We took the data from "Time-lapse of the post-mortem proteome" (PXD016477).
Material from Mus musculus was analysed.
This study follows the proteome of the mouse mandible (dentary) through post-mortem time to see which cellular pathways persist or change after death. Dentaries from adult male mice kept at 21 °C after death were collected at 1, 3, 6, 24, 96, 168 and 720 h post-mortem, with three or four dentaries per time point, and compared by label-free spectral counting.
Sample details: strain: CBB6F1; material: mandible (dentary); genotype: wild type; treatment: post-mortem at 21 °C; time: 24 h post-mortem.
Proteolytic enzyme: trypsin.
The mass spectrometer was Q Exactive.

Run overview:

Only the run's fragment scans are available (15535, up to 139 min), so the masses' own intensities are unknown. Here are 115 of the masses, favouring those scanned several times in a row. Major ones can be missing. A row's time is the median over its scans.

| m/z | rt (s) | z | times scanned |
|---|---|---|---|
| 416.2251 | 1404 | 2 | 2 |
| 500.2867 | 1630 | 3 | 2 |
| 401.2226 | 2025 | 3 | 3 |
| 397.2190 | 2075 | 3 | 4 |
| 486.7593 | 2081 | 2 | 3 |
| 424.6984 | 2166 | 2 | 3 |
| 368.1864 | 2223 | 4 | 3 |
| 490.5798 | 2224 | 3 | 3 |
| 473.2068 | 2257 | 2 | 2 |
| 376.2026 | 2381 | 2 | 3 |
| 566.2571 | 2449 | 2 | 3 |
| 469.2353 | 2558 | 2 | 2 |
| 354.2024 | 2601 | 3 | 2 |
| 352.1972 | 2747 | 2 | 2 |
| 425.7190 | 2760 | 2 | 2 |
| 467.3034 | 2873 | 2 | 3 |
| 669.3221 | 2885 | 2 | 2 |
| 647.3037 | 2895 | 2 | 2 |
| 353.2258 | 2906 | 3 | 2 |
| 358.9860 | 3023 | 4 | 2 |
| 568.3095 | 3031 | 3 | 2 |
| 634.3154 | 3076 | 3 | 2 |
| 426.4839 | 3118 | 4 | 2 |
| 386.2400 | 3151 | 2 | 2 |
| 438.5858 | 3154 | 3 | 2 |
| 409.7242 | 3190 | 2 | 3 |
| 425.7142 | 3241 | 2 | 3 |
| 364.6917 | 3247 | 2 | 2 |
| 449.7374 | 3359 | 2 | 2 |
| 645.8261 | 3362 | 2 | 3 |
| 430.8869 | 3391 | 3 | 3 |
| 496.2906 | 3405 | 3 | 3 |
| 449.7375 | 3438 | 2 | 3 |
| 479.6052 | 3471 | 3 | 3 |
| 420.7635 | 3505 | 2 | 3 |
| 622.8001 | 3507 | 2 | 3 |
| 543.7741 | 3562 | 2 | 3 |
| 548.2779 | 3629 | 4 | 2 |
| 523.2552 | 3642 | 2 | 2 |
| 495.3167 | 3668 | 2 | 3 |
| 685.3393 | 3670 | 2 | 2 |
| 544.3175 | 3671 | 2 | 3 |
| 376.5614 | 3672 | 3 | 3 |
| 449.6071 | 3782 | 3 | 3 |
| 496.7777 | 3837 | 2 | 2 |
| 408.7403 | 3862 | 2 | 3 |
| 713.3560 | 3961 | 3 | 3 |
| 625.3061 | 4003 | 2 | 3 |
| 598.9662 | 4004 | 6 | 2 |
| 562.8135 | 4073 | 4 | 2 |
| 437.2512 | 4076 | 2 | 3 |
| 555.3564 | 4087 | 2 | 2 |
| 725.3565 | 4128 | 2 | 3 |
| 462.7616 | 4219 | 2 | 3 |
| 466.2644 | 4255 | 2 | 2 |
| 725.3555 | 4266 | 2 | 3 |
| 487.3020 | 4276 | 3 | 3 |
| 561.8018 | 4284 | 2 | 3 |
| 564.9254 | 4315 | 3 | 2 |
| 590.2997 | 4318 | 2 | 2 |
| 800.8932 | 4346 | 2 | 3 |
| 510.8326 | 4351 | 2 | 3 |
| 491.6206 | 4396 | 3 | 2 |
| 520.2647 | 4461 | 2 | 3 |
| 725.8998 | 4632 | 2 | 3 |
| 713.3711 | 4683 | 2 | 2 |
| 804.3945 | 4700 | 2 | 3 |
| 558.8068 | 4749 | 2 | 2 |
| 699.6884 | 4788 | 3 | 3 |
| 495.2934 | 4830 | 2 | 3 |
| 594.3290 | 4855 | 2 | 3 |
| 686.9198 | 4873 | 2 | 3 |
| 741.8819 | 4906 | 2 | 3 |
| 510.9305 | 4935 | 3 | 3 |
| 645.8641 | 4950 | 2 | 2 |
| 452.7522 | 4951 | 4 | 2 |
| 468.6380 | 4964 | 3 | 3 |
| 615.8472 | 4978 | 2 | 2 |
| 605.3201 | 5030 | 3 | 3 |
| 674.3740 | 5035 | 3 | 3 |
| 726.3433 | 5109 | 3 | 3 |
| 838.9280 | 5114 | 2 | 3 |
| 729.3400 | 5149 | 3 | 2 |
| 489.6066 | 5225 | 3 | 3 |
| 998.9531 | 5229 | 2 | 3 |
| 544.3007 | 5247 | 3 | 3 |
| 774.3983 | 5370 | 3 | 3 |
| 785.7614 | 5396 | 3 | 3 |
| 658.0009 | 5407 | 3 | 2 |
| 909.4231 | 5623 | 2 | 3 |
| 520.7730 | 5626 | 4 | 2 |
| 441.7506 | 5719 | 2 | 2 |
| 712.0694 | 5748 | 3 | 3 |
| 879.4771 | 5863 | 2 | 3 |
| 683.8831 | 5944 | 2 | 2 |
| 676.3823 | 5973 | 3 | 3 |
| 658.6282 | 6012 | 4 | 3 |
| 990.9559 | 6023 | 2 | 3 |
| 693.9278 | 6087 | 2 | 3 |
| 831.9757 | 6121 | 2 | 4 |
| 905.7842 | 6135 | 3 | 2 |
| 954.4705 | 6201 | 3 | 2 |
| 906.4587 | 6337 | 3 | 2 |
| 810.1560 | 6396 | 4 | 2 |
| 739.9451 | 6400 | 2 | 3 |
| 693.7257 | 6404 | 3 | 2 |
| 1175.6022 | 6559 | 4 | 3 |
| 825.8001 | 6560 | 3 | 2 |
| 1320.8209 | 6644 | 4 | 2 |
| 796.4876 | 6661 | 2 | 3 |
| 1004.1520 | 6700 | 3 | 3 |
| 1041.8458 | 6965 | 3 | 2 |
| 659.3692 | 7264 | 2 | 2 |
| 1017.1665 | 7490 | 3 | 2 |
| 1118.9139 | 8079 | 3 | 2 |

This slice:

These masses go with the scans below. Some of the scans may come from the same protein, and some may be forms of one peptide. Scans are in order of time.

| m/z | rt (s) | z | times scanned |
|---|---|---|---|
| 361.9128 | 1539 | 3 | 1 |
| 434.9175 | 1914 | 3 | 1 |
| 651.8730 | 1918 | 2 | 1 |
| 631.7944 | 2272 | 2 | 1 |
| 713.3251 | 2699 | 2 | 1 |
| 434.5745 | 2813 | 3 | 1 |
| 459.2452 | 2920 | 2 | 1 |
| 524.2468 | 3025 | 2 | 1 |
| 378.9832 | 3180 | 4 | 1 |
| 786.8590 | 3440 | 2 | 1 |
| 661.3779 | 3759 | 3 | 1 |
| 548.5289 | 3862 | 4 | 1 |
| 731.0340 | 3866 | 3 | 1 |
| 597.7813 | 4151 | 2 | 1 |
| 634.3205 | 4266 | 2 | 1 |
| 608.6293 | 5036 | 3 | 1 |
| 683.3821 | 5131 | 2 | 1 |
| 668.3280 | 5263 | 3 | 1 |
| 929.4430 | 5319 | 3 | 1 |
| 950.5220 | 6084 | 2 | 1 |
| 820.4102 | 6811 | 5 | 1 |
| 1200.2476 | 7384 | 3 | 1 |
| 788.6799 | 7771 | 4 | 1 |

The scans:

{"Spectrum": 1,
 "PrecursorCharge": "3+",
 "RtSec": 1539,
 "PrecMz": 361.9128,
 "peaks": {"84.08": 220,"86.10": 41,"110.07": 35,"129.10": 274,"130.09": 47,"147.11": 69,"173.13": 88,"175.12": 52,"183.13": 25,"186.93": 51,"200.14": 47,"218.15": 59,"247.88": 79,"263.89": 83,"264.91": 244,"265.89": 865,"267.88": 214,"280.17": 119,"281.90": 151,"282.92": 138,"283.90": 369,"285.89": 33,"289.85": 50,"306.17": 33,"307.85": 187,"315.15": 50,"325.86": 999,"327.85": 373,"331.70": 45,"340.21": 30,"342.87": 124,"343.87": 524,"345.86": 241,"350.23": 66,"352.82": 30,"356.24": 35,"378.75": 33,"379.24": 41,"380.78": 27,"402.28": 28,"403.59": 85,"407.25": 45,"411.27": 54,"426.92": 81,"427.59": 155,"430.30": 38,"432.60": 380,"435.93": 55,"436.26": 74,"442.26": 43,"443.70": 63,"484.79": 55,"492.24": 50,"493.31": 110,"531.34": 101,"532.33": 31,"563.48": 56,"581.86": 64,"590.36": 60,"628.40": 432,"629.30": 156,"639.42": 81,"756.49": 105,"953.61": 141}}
Putative IDs:
1. KAKKPTLVAK, 90%
Source protein: Elongation factor 1-delta (Eef1d, P57776)
Fragment annotation: 147.11 -> y1; 218.15 -> y2; 430.30 -> y4; 531.34 -> y5; 628.40 -> y6; 756.49 -> y7; 378.75 -> y7^2+; 200.14 -> b2; 129.10 -> y1-H2O; 130.09 -> y1-NH3; 356.24 -> precursor-NH3^3+; 84.08 -> Imm-K-NH3; 86.10 -> Imm-L/I

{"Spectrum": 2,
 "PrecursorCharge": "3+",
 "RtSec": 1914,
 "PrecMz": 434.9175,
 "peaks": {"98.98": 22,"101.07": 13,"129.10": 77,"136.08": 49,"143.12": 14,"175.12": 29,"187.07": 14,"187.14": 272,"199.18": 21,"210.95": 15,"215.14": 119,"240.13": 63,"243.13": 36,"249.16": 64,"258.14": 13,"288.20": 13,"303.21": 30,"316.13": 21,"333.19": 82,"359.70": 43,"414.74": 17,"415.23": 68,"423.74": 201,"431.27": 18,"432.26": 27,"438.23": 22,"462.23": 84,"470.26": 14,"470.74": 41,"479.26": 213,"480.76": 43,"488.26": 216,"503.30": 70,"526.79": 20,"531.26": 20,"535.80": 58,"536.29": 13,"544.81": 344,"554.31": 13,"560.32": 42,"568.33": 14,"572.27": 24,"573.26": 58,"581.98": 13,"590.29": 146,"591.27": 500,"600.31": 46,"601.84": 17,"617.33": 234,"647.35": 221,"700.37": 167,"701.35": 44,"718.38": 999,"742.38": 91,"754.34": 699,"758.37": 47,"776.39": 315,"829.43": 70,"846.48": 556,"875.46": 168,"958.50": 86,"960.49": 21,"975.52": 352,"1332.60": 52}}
Putative IDs:
1. TLIEKTNAERK, 99%
Source protein: Clusterin (Clu, Q06890)
Fragment annotation: 303.21 -> y2; 432.26 -> y3; 503.30 -> y4; 617.33 -> y5; 718.38 -> y6; 359.70 -> y6^2+; 846.48 -> y7; 423.74 -> y7^2+; 975.52 -> y8; 488.26 -> y8^2+; 544.81 -> y9^2+; 215.14 -> b2; 129.10 -> y1-H2O; 415.23 -> y3-NH3; 600.31 -> y5-NH3; 700.37 -> y6-H2O; 701.35 -> y6-NH3; 414.74 -> y7-H2O^2+; 958.50 -> y8-NH3; 479.26 -> y8-H2O^2+; 535.80 -> y9-H2O^2+; 536.29 -> y9-NH3^2+; 568.33 -> b5-NH3; 187.14 -> a2; 240.13 -> internal EK-H2O; 243.13 -> internal IE; 258.14 -> internal EK

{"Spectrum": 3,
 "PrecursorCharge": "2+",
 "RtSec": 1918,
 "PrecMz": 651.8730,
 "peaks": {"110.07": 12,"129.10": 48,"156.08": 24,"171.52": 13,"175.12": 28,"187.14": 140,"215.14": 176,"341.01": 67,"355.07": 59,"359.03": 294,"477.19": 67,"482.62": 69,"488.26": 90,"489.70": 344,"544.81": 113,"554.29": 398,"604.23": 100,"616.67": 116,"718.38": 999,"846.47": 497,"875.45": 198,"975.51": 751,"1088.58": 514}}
The same neutral mass as scan 2, in a different charge state and at about the same time. The peaks in common include scan 2's b2, y6, y7, y8, y8^2+ and y9^2+.
Putative IDs:
1. TLIEKTNAERK, 90%
Source protein: Clusterin (Clu, Q06890)
Fragment annotation: 718.38 -> y6; 846.47 -> y7; 975.51 -> y8; 488.26 -> y8^2+; 1088.58 -> y9; 544.81 -> y9^2+; 215.14 -> b2; 129.10 -> y1-H2O; 187.14 -> a2

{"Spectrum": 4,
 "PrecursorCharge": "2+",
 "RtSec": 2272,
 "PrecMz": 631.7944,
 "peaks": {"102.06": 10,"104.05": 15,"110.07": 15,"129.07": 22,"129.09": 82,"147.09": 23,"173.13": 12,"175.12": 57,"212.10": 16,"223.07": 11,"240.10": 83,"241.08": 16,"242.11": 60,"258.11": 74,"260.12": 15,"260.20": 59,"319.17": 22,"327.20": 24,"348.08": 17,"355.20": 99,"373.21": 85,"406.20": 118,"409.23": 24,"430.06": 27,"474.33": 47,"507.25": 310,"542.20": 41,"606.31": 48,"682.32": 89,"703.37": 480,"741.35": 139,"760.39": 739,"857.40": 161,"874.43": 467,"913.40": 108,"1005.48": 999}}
Putative IDs:
1. EQMNGPVTSGSR, 99%
Source protein: Elongation factor 1-delta (Eef1d, P57776)
Fragment annotation: 175.12 -> y1; 319.17 -> y3; 406.20 -> y4; 507.25 -> y5; 703.37 -> y7; 760.39 -> y8; 874.43 -> y9; 1005.48 -> y10; 258.11 -> b2; 240.10 -> b2-H2O; 241.08 -> b2-NH3; 542.20 -> b5-H2O; 102.06 -> a1; 355.20 -> internal GPVT; 104.05 -> Imm-M

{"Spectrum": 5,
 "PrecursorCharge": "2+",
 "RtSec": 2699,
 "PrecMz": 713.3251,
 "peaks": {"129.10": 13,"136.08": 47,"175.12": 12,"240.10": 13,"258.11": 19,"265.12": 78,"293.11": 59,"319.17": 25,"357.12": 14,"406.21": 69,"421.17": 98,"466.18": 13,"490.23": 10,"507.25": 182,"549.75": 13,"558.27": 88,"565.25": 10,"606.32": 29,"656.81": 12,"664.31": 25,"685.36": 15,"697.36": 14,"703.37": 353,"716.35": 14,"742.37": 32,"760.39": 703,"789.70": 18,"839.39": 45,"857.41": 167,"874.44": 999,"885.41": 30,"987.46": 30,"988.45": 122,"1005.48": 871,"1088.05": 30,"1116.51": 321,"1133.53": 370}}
Against scan 4, this peptide measures about 163.06 Da heavier. Shared peaks include that scan's y1, y3, y4, y5, y7, y8, y9 and y10. Moved by the same mass: scan 4's b2 to 421.17 (b3 here).
Putative IDs:
1. YEQMNGPVTSGSR, 99%
Source protein: Elongation factor 1-delta (Eef1d, P57776)
Fragment annotation: 175.12 -> y1; 319.17 -> y3; 406.21 -> y4; 507.25 -> y5; 606.32 -> y6; 703.37 -> y7; 760.39 -> y8; 874.44 -> y9; 1005.48 -> y10; 1133.53 -> y11; 293.11 -> b2; 421.17 -> b3; 490.23 -> y5-NH3; 685.36 -> y7-H2O; 857.41 -> y9-NH3; 987.46 -> y10-H2O; 988.45 -> y10-NH3; 1116.51 -> y11-NH3; 558.27 -> y11-H2O^2+; 265.12 -> a2; 240.10 -> internal EQ-H2O; 258.11 -> internal EQ; 136.08 -> Imm-Y

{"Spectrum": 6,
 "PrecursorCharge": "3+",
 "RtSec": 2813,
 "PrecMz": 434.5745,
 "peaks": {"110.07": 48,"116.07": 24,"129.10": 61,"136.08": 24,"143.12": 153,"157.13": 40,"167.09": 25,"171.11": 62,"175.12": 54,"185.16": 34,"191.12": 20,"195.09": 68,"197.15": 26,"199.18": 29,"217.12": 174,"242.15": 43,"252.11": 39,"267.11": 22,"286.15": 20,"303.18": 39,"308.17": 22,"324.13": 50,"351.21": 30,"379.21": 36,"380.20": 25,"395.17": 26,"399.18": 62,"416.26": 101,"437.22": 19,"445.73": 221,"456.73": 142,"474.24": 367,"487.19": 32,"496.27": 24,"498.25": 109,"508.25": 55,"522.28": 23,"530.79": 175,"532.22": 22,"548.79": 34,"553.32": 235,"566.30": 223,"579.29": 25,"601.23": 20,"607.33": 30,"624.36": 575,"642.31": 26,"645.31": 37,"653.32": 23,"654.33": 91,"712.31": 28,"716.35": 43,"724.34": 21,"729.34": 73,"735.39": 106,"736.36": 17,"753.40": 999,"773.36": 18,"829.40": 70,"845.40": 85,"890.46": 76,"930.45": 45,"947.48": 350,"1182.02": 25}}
Putative IDs:
1. GLALGHEAHLQR, 99%
Source protein: EMILIN-3 (Emilin3, P59900)
Fragment annotation: 175.12 -> y1; 303.18 -> y2; 416.26 -> y3; 553.32 -> y4; 624.36 -> y5; 753.40 -> y6; 890.46 -> y7; 445.73 -> y7^2+; 947.48 -> y8; 474.24 -> y8^2+; 530.79 -> y9^2+; 566.30 -> y10^2+; 171.11 -> b2; 242.15 -> b3; 286.15 -> y2-NH3; 607.33 -> y5-NH3; 735.39 -> y6-H2O; 437.22 -> y7-NH3^2+; 930.45 -> y8-NH3; 522.28 -> y9-NH3^2+; 143.12 -> a2; 167.09 -> internal GH-CO; 195.09 -> internal GH; 267.11 -> internal HE; 308.17 -> internal LGH; 324.13 -> internal GHE; 379.21 -> internal HLQ; 395.17 -> internal GHEA; 110.07 -> Imm-H

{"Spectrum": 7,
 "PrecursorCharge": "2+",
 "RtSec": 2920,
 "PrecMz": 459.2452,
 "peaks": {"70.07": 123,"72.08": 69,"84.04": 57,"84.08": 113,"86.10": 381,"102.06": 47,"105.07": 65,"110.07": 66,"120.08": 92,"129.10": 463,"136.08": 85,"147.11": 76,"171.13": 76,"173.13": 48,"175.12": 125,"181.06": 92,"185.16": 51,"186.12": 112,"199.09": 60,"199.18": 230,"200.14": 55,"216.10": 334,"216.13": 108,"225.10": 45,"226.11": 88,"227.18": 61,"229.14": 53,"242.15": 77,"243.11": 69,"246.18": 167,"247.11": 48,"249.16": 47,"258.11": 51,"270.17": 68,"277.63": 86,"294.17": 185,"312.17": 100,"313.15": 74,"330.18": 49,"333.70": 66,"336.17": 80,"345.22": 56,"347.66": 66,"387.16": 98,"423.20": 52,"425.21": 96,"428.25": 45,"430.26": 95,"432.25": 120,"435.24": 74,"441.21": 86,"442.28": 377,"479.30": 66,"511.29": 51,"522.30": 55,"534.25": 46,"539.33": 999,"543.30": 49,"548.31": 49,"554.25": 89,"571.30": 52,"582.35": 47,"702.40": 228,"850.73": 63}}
Putative IDs:
1. SQYPPLGR, 99%
Source protein: Elongation factor 1-alpha 2 (Eef1a2, P62631)
Fragment annotation: 175.12 -> y1; 345.22 -> y3; 442.28 -> y4; 539.33 -> y5; 270.17 -> y5^2+; 702.40 -> y6; 216.10 -> b2; 522.30 -> y5-NH3; 70.07 -> Imm-P; 84.04 -> Imm-Q-NH3; 86.10 -> Imm-L/I; 136.08 -> Imm-Y

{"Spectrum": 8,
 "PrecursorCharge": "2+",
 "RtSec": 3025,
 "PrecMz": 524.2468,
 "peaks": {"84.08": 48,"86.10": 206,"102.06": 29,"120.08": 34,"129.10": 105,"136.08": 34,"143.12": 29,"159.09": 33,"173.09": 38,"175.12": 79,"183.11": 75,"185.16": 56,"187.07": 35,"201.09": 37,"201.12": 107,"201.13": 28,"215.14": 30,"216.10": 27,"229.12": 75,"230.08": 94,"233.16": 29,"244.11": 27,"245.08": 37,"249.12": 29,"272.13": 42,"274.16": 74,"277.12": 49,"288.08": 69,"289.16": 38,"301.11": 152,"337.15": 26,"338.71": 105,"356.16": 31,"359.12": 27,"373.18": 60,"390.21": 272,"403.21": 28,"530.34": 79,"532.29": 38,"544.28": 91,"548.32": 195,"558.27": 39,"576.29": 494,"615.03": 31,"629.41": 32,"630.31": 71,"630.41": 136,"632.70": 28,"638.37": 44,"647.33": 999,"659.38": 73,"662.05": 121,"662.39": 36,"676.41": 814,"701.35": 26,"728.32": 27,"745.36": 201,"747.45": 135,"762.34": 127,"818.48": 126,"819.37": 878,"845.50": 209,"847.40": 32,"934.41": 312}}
Putative IDs:
1. LDGDAWTNR, 99%
Source protein: Calreticulin (Calr, P14211)
Fragment annotation: 175.12 -> y1; 289.16 -> y2; 390.21 -> y3; 576.29 -> y4; 647.33 -> y5; 762.34 -> y6; 819.37 -> y7; 934.41 -> y8; 229.12 -> b2; 272.13 -> y2-NH3; 373.18 -> y3-NH3; 558.27 -> y4-H2O; 630.31 -> y5-NH3; 201.12 -> a2; 187.07 -> internal DA; 216.10 -> internal TN; 288.08 -> internal DGD; 359.12 -> internal DGDA; 86.10 -> Imm-L/I; 159.09 -> Imm-W

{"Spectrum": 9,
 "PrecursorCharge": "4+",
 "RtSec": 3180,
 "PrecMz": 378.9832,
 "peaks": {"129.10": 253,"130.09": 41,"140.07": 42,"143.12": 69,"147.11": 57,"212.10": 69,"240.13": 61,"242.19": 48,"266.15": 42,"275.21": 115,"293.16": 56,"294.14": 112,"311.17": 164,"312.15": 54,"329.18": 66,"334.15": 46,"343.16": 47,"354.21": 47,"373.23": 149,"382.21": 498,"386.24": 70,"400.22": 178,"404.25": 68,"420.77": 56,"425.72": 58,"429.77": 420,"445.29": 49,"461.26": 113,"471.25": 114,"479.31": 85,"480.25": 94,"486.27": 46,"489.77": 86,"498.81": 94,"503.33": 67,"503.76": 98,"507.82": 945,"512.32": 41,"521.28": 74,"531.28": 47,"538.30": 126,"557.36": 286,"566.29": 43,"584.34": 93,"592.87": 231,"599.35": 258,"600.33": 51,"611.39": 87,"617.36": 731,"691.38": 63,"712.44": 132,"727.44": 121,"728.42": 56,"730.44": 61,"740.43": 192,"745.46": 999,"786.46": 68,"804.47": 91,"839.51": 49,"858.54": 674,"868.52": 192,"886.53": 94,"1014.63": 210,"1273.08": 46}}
Putative IDs:
1. QTVAVGVIKNVEKK, 99%
Source protein: Elongation factor 1-alpha 2 (Eef1a2, P62631)
Fragment annotation: 147.11 -> y1; 275.21 -> y2; 404.25 -> y3; 617.36 -> y5; 745.46 -> y6; 373.23 -> y6^2+; 858.54 -> y7; 429.77 -> y7^2+; 479.31 -> y8^2+; 1014.63 -> y9; 507.82 -> y9^2+; 557.36 -> y10^2+; 592.87 -> y11^2+; 329.18 -> b3; 400.22 -> b4; 129.10 -> y1-H2O; 130.09 -> y1-NH3; 386.24 -> y3-H2O; 599.35 -> y5-H2O; 728.42 -> y6-NH3; 420.77 -> y7-H2O^2+; 498.81 -> y9-H2O^2+; 212.10 -> b2-H2O; 311.17 -> b3-H2O; 382.21 -> b4-H2O; 538.30 -> b6-H2O; 242.19 -> internal IK; 343.16 -> internal NVE; 471.25 -> internal KNVE

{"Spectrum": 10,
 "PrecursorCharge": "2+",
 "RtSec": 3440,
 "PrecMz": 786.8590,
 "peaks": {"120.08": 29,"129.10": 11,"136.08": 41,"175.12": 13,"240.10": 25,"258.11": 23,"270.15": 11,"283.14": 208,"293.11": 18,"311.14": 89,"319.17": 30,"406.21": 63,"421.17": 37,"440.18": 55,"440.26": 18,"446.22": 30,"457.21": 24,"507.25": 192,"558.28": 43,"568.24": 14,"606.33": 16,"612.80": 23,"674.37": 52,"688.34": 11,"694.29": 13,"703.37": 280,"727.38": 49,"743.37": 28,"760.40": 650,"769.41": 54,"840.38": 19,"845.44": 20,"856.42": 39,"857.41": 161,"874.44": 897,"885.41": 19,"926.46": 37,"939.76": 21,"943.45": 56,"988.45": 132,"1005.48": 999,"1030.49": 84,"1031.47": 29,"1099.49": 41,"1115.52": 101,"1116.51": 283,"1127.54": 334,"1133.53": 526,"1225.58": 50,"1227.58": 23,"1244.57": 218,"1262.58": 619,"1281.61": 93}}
Compared with scan 5, the neutral mass is about 147.07 Da heavier. Recurring here: scan 5's y3, y4, y5, y7, y8, y9, y10 and y11. Shifted by that mass: that scan's b2 to 440.18 (b3 here), b3 to 568.24 (b4 here).
Putative IDs:
1. FYEQMNGPVTSGSR, 99%
Source protein: Elongation factor 1-delta (Eef1d, P57776)
Fragment annotation: 175.12 -> y1; 319.17 -> y3; 406.21 -> y4; 507.25 -> y5; 703.37 -> y7; 760.40 -> y8; 874.44 -> y9; 1005.48 -> y10; 1133.53 -> y11; 1262.58 -> y12; 311.14 -> b2; 440.18 -> b3; 568.24 -> b4; 743.37 -> y8-NH3; 856.42 -> y9-H2O; 857.41 -> y9-NH3; 988.45 -> y10-NH3; 1115.52 -> y11-H2O; 1116.51 -> y11-NH3; 1244.57 -> y12-H2O; 283.14 -> a2; 240.10 -> internal EQ-H2O; 258.11 -> internal EQ; 293.11 -> internal YE; 421.17 -> internal YEQ; 120.08 -> Imm-F; 136.08 -> Imm-Y

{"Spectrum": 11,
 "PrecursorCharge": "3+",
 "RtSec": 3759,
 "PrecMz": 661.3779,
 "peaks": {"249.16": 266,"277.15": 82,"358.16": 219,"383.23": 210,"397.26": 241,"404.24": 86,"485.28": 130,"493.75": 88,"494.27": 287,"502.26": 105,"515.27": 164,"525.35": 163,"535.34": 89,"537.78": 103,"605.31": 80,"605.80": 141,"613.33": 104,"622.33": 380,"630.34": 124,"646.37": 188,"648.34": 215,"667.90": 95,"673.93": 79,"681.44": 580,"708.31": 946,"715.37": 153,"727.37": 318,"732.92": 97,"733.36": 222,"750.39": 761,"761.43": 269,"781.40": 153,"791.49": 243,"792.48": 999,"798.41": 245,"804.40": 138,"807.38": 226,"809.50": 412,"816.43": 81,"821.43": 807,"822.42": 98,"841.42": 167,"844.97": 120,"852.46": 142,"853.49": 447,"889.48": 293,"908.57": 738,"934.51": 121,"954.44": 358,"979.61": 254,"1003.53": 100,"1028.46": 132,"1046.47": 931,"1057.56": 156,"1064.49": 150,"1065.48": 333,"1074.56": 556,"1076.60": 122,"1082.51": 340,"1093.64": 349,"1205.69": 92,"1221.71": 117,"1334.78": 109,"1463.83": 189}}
Putative IDs:
1. YINKEIQNAVQGVKHIK, 99%
Source protein: Clusterin (Clu, Q06890)
Fragment annotation: 397.26 -> y3; 525.35 -> y4; 681.44 -> y6; 809.50 -> y7; 908.57 -> y8; 979.61 -> y9; 1093.64 -> y10; 1221.71 -> y11; 1334.78 -> y12; 667.90 -> y12^2+; 1463.83 -> y13; 853.49 -> y15^2+; 277.15 -> b2; 648.34 -> b5; 761.43 -> b6; 889.48 -> b7; 1003.53 -> b8; 502.26 -> b8^2+; 1074.56 -> b9; 537.78 -> b9^2+; 792.48 -> y7-NH3; 844.97 -> y15-NH3^2+; 493.75 -> b8-NH3^2+; 249.16 -> a2; 485.28 -> internal INKE

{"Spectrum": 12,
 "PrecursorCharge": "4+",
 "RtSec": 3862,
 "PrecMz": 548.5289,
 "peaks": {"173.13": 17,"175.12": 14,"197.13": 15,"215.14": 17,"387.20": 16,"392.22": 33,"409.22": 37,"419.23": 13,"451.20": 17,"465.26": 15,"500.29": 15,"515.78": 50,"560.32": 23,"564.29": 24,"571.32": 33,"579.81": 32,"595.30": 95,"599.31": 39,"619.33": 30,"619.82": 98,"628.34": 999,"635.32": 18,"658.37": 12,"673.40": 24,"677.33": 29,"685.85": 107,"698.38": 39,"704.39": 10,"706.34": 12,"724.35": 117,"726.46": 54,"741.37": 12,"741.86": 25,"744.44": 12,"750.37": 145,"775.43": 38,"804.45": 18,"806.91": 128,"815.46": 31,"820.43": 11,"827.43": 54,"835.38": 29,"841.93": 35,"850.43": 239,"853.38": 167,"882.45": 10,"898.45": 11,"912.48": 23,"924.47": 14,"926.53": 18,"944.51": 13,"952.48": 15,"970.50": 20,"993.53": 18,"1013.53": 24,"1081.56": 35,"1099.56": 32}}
Putative IDs:
1. LSSGFSLEDPQTHANRIYR, 99%
Source protein: Heat shock protein HSP 90-alpha (Hsp90aa1, P07901)
Fragment annotation: 175.12 -> y1; 465.26 -> y7^2+; 515.78 -> y8^2+; 579.81 -> y9^2+; 628.34 -> y10^2+; 419.23 -> y10^3+; 685.85 -> y11^2+; 750.37 -> y12^2+; 806.91 -> y13^2+; 850.43 -> y14^2+; 952.48 -> y16^2+; 635.32 -> y16^3+; 704.39 -> y5-NH3; 775.43 -> y6-NH3; 912.48 -> y7-NH3; 1013.53 -> y8-NH3; 619.33 -> y10-H2O^2+; 619.82 -> y10-NH3^2+; 677.33 -> y11-NH3^2+; 741.37 -> y12-H2O^2+; 741.86 -> y12-NH3^2+; 173.13 -> a2

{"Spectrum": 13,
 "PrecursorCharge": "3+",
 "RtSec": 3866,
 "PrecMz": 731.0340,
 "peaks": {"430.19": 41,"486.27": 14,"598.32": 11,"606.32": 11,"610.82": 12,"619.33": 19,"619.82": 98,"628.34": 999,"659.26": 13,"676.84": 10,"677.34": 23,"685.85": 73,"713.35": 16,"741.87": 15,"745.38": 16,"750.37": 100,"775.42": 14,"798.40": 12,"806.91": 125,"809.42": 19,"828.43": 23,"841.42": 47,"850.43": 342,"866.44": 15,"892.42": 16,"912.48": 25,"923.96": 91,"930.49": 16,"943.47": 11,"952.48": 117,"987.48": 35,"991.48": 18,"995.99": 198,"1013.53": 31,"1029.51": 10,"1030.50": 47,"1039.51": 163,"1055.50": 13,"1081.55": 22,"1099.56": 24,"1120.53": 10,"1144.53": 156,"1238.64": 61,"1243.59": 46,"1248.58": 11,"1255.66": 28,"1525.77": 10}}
Same neutral mass as scan 12, at another charge and at about the same time. Shared peaks include scan 12's y10^2+, y11^2+, y12^2+, y13^2+, y14^2+ and y16^2+.
Putative IDs:
1. LSSGFSLEDPQTHANRIYR, 99%
Source protein: Heat shock protein HSP 90-alpha (Hsp90aa1, P07901)
Fragment annotation: 1255.66 -> y10; 628.34 -> y10^2+; 685.85 -> y11^2+; 750.37 -> y12^2+; 806.91 -> y13^2+; 850.43 -> y14^2+; 923.96 -> y15^2+; 952.48 -> y16^2+; 995.99 -> y17^2+; 1039.51 -> y18^2+; 775.42 -> y6-NH3; 912.48 -> y7-NH3; 1013.53 -> y8-NH3; 1238.64 -> y10-NH3; 619.33 -> y10-H2O^2+; 619.82 -> y10-NH3^2+; 676.84 -> y11-H2O^2+; 677.34 -> y11-NH3^2+; 798.40 -> y13-NH3^2+; 841.42 -> y14-H2O^2+; 943.47 -> y16-H2O^2+; 987.48 -> y17-NH3^2+; 1030.50 -> y18-H2O^2+

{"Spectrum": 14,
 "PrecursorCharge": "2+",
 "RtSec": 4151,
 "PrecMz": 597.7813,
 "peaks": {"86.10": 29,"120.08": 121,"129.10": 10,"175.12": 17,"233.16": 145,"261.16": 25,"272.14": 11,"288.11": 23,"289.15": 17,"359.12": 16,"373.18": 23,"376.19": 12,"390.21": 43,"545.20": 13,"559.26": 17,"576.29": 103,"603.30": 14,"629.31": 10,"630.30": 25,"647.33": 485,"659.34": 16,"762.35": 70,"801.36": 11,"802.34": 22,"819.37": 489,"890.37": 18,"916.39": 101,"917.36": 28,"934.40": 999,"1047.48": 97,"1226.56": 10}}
Compared with scan 8, the neutral mass is about 147.07 Da heavier. Shared peaks include scan 8's y1, y3, y4, y5, y6, y7 and y8. Moved by the same mass: that scan's b2 to 376.19 (b3 here).
Putative IDs:
1. FLDGDAWTNR, 99%
Source protein: Calreticulin (Calr, P14211)
Fragment annotation: 175.12 -> y1; 390.21 -> y3; 576.29 -> y4; 647.33 -> y5; 762.35 -> y6; 819.37 -> y7; 934.40 -> y8; 1047.48 -> y9; 261.16 -> b2; 376.19 -> b3; 272.14 -> y2-NH3; 373.18 -> y3-NH3; 559.26 -> y4-NH3; 630.30 -> y5-NH3; 801.36 -> y7-H2O; 802.34 -> y7-NH3; 916.39 -> y8-H2O; 233.16 -> a2; 359.12 -> internal DGDA; 86.10 -> Imm-L/I; 120.08 -> Imm-F

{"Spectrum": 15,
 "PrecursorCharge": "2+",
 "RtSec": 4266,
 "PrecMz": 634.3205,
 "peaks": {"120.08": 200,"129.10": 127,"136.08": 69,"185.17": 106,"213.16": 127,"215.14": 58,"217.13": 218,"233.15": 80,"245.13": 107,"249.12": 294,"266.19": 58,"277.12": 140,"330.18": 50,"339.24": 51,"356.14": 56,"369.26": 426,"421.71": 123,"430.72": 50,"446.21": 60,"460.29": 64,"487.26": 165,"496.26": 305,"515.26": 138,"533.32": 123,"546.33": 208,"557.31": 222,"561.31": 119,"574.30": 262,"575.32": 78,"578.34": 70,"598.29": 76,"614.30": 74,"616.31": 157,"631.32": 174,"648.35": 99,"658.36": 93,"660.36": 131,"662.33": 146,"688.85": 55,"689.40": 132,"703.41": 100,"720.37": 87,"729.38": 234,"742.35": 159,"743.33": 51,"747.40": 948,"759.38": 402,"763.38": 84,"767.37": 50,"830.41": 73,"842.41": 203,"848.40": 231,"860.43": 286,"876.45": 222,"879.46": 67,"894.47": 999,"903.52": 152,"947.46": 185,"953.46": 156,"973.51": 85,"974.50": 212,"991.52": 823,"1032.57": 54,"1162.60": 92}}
Putative IDs:
1. FEPFSNKGQTL, 99%
Source protein: Calreticulin (Calr, P14211)
Fragment annotation: 233.15 -> y2; 546.33 -> y5; 660.36 -> y6; 747.40 -> y7; 894.47 -> y8; 991.52 -> y9; 496.26 -> y9^2+; 277.12 -> b2; 215.14 -> y2-H2O; 876.45 -> y8-H2O; 973.51 -> y9-H2O; 974.50 -> y9-NH3; 487.26 -> y9-H2O^2+; 249.12 -> a2; 217.13 -> internal PF-CO; 245.13 -> internal PF; 330.18 -> internal SNK; 446.21 -> internal PFSN; 574.30 -> internal PFSNK; 631.32 -> internal PFSNKG; 120.08 -> Imm-F

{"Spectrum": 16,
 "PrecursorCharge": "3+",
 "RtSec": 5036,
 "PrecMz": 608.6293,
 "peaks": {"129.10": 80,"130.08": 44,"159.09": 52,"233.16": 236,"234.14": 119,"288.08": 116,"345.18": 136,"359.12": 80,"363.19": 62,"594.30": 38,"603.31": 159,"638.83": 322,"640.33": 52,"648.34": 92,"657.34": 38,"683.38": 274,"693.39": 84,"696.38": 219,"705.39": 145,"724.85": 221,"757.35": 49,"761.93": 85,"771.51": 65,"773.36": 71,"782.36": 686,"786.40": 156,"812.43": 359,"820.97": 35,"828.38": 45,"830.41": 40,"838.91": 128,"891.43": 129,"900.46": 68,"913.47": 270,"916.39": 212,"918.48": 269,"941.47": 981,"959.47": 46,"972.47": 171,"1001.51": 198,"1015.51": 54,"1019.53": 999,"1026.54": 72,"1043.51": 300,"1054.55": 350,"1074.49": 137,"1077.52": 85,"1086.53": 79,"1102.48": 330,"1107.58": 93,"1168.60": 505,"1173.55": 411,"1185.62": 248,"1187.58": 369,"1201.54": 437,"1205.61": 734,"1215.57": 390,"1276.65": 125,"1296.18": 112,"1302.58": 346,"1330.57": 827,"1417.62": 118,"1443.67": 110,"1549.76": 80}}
Compared with scan 14, this peptide measures about 629.32 Da heavier. Moved by the same mass: that scan's y3 to 1019.53 (y8 here), y4 to 1205.61 (y9 here), y5 to 1276.65 (y10 here).
Putative IDs:
1. FLDGDAWTNRWVESK, 99%
Source protein: Calreticulin (Calr, P14211)
Fragment annotation: 234.14 -> y2; 363.19 -> y3; 648.34 -> y5; 918.48 -> y7; 1019.53 -> y8; 1205.61 -> y9; 603.31 -> y9^2+; 1276.65 -> y10; 638.83 -> y10^2+; 724.85 -> y12^2+; 782.36 -> y13^2+; 838.91 -> y14^2+; 129.10 -> y1-H2O; 345.18 -> y3-H2O; 900.46 -> y7-H2O; 1001.51 -> y8-H2O; 1187.58 -> y9-H2O; 594.30 -> y9-H2O^2+; 773.36 -> y13-H2O^2+; 1443.67 -> b12-H2O; 233.16 -> a2; 288.08 -> internal DGD; 359.12 -> internal DGDA; 159.09 -> Imm-W

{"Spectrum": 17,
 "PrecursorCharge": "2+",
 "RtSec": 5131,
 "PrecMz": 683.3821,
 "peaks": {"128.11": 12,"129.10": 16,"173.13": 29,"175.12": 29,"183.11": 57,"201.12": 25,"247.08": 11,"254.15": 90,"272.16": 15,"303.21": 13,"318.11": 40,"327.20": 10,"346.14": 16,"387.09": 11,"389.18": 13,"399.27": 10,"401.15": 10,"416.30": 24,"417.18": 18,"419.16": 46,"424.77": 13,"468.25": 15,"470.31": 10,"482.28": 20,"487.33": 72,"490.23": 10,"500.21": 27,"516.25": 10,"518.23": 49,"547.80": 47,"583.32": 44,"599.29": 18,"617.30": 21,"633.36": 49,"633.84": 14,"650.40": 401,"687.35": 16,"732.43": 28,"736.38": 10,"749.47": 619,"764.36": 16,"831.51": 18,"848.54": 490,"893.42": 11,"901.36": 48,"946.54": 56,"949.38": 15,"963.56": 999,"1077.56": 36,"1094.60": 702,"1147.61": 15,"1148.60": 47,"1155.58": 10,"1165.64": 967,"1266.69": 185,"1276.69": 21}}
Putative IDs:
1. ISAMKIPLYSSR, 90%
Source protein: Leucine-rich repeat and IQ domain-containing protein 3 (Lrriq3, Q14DL3)
Fragment annotation: 175.12 -> y1; 963.56 -> y8; 482.28 -> y8^2+; 1094.60 -> y9; 547.80 -> y9^2+; 1165.64 -> y10; 583.32 -> y10^2+; 201.12 -> b2; 272.16 -> b3; 946.54 -> y8-NH3; 1148.60 -> y10-NH3; 183.11 -> b2-H2O; 254.15 -> b3-H2O; 173.13 -> a2

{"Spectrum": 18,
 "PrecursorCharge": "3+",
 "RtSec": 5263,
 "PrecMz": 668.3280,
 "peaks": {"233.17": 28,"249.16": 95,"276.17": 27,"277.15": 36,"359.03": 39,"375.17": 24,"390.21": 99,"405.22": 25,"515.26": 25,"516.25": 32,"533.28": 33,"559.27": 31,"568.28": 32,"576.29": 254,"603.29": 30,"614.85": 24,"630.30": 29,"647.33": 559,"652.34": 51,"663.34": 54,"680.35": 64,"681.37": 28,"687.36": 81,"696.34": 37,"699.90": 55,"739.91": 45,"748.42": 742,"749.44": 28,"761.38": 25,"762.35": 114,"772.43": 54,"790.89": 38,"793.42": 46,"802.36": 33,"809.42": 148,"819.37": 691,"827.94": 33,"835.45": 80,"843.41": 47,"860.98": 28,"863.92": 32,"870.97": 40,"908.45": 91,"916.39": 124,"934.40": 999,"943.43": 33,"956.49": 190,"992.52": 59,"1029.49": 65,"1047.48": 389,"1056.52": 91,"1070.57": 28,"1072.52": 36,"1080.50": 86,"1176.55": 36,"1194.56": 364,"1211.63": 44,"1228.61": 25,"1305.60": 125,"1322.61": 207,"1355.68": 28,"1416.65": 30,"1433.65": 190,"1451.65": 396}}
Against scan 14, this peptide measures about 808.41 Da heavier. The peaks in common include scan 14's y3, y4, y5, y6, y7, y8 and y9.
Putative IDs:
1. IYFKEQFLDGDAWTNR, 99%
Source protein: Calreticulin (Calr, P14211)
Fragment annotation: 390.21 -> y3; 576.29 -> y4; 647.33 -> y5; 762.35 -> y6; 819.37 -> y7; 934.40 -> y8; 1047.48 -> y9; 1194.56 -> y10; 1322.61 -> y11; 1451.65 -> y12; 863.92 -> y14^2+; 277.15 -> b2; 681.37 -> b5; 809.42 -> b6; 956.49 -> b7; 559.27 -> y4-NH3; 630.30 -> y5-NH3; 916.39 -> y8-H2O; 1176.55 -> y10-H2O; 1433.65 -> y12-H2O; 249.16 -> a2; 276.17 -> internal FK; 533.28 -> internal FKEQ; 568.28 -> internal YFKE

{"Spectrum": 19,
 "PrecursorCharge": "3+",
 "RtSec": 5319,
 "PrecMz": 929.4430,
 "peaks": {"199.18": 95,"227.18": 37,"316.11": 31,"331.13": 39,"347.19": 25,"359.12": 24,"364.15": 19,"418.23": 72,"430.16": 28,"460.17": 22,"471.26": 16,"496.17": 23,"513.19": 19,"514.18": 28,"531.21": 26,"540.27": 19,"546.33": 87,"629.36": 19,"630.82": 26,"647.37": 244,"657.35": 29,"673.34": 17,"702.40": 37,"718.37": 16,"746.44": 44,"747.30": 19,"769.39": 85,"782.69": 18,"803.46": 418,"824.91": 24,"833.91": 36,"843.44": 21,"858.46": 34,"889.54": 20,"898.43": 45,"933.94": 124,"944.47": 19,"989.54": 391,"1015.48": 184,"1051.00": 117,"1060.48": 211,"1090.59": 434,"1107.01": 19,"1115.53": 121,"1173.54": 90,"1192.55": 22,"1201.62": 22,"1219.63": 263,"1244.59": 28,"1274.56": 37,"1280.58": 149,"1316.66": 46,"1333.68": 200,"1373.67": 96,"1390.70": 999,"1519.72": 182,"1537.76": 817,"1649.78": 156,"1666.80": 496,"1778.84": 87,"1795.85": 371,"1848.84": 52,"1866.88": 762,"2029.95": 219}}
Putative IDs:
1. LITNDEAYAEEFGNETWGVTKAAEK, 99%
Source protein: Calreticulin (Calr, P14211)
Fragment annotation: 347.19 -> y3; 418.23 -> y4; 546.33 -> y5; 647.37 -> y6; 746.44 -> y7; 803.46 -> y8; 989.54 -> y9; 1090.59 -> y10; 1219.63 -> y11; 1333.68 -> y12; 1390.70 -> y13; 1537.76 -> y14; 769.39 -> y14^2+; 1666.80 -> y15; 833.91 -> y15^2+; 1795.85 -> y16; 898.43 -> y16^2+; 1866.88 -> y17; 933.94 -> y17^2+; 2029.95 -> y18; 1015.48 -> y18^2+; 1051.00 -> y19^2+; 1280.58 -> y23^2+; 227.18 -> b2; 629.36 -> y6-H2O; 1201.62 -> y11-H2O; 1316.66 -> y12-NH3; 1373.67 -> y13-NH3; 1649.78 -> y15-NH3; 824.91 -> y15-H2O^2+; 1778.84 -> y16-NH3; 1107.01 -> y20-NH3^2+; 540.27 -> b5-NH3; 199.18 -> a2; 316.11 -> internal DEA; 331.13 -> internal TND; 359.12 -> internal NDE; 364.15 -> internal EAY; 430.16 -> internal NDEA; 460.17 -> internal TNDE

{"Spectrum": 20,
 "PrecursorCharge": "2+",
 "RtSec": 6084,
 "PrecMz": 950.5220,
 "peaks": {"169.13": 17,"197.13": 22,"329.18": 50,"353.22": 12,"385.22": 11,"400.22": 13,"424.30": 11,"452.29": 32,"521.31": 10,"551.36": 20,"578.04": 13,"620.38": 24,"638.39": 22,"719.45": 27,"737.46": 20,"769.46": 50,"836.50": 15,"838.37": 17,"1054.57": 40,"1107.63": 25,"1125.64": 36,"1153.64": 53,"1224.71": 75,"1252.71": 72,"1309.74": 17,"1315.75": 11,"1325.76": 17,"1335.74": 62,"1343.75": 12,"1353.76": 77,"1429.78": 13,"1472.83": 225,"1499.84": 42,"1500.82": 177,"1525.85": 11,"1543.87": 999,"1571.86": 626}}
Putative IDs:
1. VETGILRPGMVVTFAPVN, 90%
Source protein: Elongation factor 1-alpha 2 (Eef1a2, P62631)
Fragment annotation: 329.18 -> y3; 400.22 -> y4; 769.46 -> b7; 1054.57 -> b10; 1153.64 -> b11; 1252.71 -> b12; 1353.76 -> b13; 1500.82 -> b14; 1571.86 -> b15; 1335.74 -> b13-H2O; 1125.64 -> a11; 1224.71 -> a12; 1325.76 -> a13; 1472.83 -> a14; 1543.87 -> a15; 169.13 -> internal PV-CO; 197.13 -> internal PV

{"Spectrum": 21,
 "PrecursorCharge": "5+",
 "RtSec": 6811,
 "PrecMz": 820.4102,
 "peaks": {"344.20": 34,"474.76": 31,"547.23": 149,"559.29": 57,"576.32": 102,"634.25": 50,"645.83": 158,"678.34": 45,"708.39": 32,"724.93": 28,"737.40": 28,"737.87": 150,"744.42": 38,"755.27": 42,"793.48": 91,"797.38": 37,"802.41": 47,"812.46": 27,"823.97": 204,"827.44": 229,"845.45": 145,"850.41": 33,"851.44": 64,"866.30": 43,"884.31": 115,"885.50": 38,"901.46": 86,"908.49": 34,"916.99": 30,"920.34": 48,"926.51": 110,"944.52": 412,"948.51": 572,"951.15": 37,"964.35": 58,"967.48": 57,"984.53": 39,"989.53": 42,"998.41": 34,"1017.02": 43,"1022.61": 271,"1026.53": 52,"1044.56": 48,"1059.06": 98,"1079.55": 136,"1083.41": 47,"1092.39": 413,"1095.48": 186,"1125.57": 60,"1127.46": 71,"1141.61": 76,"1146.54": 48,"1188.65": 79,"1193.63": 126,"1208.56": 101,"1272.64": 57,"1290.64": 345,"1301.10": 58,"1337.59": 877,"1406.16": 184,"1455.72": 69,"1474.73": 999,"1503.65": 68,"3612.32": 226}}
Putative IDs:
1. KIGYNPATVPFVPISGWHGDNMLEPSPNMPWFKGWK, 90%
Source protein: Elongation factor 1-alpha 2 (Eef1a2, P62631)
Fragment annotation: 851.44 -> y6; 948.51 -> y7; 474.76 -> y7^2+; 1079.55 -> y8; 1290.64 -> y10; 645.83 -> y10^2+; 1474.73 -> y12; 737.87 -> y12^2+; 1301.10 -> y22^2+; 1406.16 -> y24^2+; 1455.72 -> y25^2+; 576.32 -> b5; 744.42 -> b7; 845.45 -> b8; 944.52 -> b9; 1188.65 -> b11; 850.41 -> y14-NH3^2+; 559.29 -> b5-NH3; 827.44 -> b8-H2O; 926.51 -> b9-H2O; 812.46 -> b16-H2O^2+; 344.20 -> internal VPF; 802.41 -> internal PWFKGW

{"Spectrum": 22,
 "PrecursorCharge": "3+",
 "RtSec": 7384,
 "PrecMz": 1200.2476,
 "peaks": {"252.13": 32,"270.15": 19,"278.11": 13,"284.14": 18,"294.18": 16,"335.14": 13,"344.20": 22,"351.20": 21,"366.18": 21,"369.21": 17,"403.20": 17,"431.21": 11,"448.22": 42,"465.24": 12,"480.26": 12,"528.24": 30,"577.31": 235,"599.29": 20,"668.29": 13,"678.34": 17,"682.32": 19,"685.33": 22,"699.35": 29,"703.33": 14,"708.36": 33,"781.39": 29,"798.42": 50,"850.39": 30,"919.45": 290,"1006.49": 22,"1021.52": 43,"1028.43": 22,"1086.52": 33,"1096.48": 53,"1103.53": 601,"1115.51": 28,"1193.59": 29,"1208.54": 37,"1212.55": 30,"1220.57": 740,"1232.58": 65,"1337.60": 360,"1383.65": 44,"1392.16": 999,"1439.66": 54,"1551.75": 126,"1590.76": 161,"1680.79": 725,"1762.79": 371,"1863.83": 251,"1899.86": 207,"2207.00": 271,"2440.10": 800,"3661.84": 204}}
Putative IDs:
1. IGYNPATVPFVPISGWHGDNMLEPSPNMPWFK, 90%
Source protein: Elongation factor 1-alpha 2 (Eef1a2, P62631)
Fragment annotation: 294.18 -> y2; 480.26 -> y3; 577.31 -> y4; 708.36 -> y5; 919.45 -> y7; 1006.49 -> y8; 1103.53 -> y9; 1232.58 -> y10; 1590.76 -> y13; 1762.79 -> y15; 1899.86 -> y16; 1115.51 -> y19^2+; 2440.10 -> y21; 1220.57 -> y21^2+; 1392.16 -> y24^2+; 448.22 -> b4; 1086.52 -> y9-NH3; 1383.65 -> y24-NH3^2+; 528.24 -> b5-NH3; 599.29 -> b6-NH3; 699.35 -> b7-H2O; 798.42 -> b8-H2O; 1551.75 -> b29-NH3^2+; 252.13 -> internal PAT-H2O; 270.15 -> internal PAT; 278.11 -> internal YN; 284.14 -> internal PW; 335.14 -> internal GYN; 344.20 -> internal VPF; 369.21 -> internal PATV; 431.21 -> internal PWF; 678.34 -> internal PISGWH

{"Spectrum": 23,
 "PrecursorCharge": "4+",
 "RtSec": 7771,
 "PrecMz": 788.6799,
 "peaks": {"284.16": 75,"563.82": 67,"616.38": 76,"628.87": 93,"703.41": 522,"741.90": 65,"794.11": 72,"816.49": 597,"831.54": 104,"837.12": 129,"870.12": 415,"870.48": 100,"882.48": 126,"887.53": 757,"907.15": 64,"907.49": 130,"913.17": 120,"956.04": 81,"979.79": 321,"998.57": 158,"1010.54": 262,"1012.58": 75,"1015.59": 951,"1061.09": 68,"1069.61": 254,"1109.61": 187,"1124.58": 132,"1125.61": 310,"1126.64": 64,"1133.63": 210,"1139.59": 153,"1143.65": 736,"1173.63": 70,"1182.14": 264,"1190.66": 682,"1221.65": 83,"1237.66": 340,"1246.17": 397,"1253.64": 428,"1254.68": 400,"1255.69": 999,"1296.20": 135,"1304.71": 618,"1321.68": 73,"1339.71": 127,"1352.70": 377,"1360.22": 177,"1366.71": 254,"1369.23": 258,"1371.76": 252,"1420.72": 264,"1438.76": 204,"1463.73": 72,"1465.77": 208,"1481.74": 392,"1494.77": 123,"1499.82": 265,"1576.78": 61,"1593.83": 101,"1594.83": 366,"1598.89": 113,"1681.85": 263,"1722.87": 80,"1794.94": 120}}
Putative IDs:
1. ITSLEVENQNLRGVVQDLQQAISKLEAR, 99%
Source protein: Elongation factor 1-delta (Eef1d, P57776)
Fragment annotation: 616.38 -> y5; 703.41 -> y6; 816.49 -> y7; 887.53 -> y8; 1015.59 -> y9; 1143.65 -> y10; 628.87 -> y11^2+; 1371.76 -> y12; 1499.82 -> y13; 1598.89 -> y14; 956.04 -> y17^2+; 1012.58 -> y18^2+; 1069.61 -> y19^2+; 1133.63 -> y20^2+; 1190.66 -> y21^2+; 794.11 -> y21^3+; 837.12 -> y22^3+; 1304.71 -> y23^2+; 1369.23 -> y24^2+; 913.17 -> y24^3+; 998.57 -> y9-NH3; 563.82 -> y10-NH3^2+; 741.90 -> y13-NH3^2+; 1061.09 -> y19-NH3^2+; 1182.14 -> y21-NH3^2+; 1246.17 -> y22-H2O^2+; 1296.20 -> y23-NH3^2+; 1360.22 -> y24-H2O^2+; 284.16 -> b3-H2O; 1124.58 -> b20-NH3^2+

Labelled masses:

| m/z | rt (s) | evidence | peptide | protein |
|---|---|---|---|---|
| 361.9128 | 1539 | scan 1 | KAKKPTLVAK | Eef1d |
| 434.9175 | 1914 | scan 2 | TLIEKTNAERK | Clu |
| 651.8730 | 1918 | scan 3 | TLIEKTNAERK | Clu |
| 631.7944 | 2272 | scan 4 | EQMNGPVTSGSR | Eef1d |
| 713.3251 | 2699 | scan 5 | YEQMNGPVTSGSR | Eef1d |
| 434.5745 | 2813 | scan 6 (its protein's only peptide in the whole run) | GLALGHEAHLQR | Emilin3 (rests on one peptide) |
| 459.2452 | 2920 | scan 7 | SQYPPLGR | Eef1a2 |
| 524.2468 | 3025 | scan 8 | LDGDAWTNR | Calr |
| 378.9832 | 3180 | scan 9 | QTVAVGVIKNVEKK | Eef1a2 |
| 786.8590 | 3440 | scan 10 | FYEQMNGPVTSGSR | Eef1d |
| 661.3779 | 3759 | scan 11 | YINKEIQNAVQGVKHIK | Clu |
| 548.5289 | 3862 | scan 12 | LSSGFSLEDPQTHANRIYR | Hsp90aa1 |
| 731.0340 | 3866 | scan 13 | LSSGFSLEDPQTHANRIYR | Hsp90aa1 |
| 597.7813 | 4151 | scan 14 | FLDGDAWTNR | Calr |
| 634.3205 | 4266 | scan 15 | FEPFSNKGQTL | Calr |
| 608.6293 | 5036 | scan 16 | FLDGDAWTNRWVESK | Calr |
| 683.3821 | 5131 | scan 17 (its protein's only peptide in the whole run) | ISAMKIPLYSSR | Lrriq3 (rests on one peptide) |
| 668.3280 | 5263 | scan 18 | IYFKEQFLDGDAWTNR | Calr |
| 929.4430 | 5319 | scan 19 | LITNDEAYAEEFGNETWGVTKAAEK | Calr |
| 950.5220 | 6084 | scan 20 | VETGILRPGMVVTFAPVN | Eef1a2 |
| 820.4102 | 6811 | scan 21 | KIGYNPATVPFVPISGWHGDNMLEPSPNMPWFKGWK | Eef1a2 |
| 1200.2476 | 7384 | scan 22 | IGYNPATVPFVPISGWHGDNMLEPSPNMPWFK | Eef1a2 |
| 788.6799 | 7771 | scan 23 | ITSLEVENQNLRGVVQDLQQAISKLEAR | Eef1d |

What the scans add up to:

- Scans 1, 4, 5, 10 and 23: 5 peptides of Elongation factor 1-delta (Eef1d, P57776). These scans cover residues 25-38, 84-111 and 186-195 of its 281 residues.
- Scans 2, 3 and 11: 2 peptides of Clusterin (Clu, Q06890). These scans cover residues 40-67 of its 448 residues.
- Scans 7, 9, 20, 21 and 22: 5 peptides of Elongation factor 1-alpha 2 (Eef1a2, P62631). These scans cover residues 180-215, 267-284, 416-423 and 431-444 of its 463 residues.
- Scans 8, 14, 15, 16, 18 and 19: 6 peptides of Calreticulin (Calr, P14211). These scans cover residues 21-41, 81-91 and 331-355 of its 416 residues.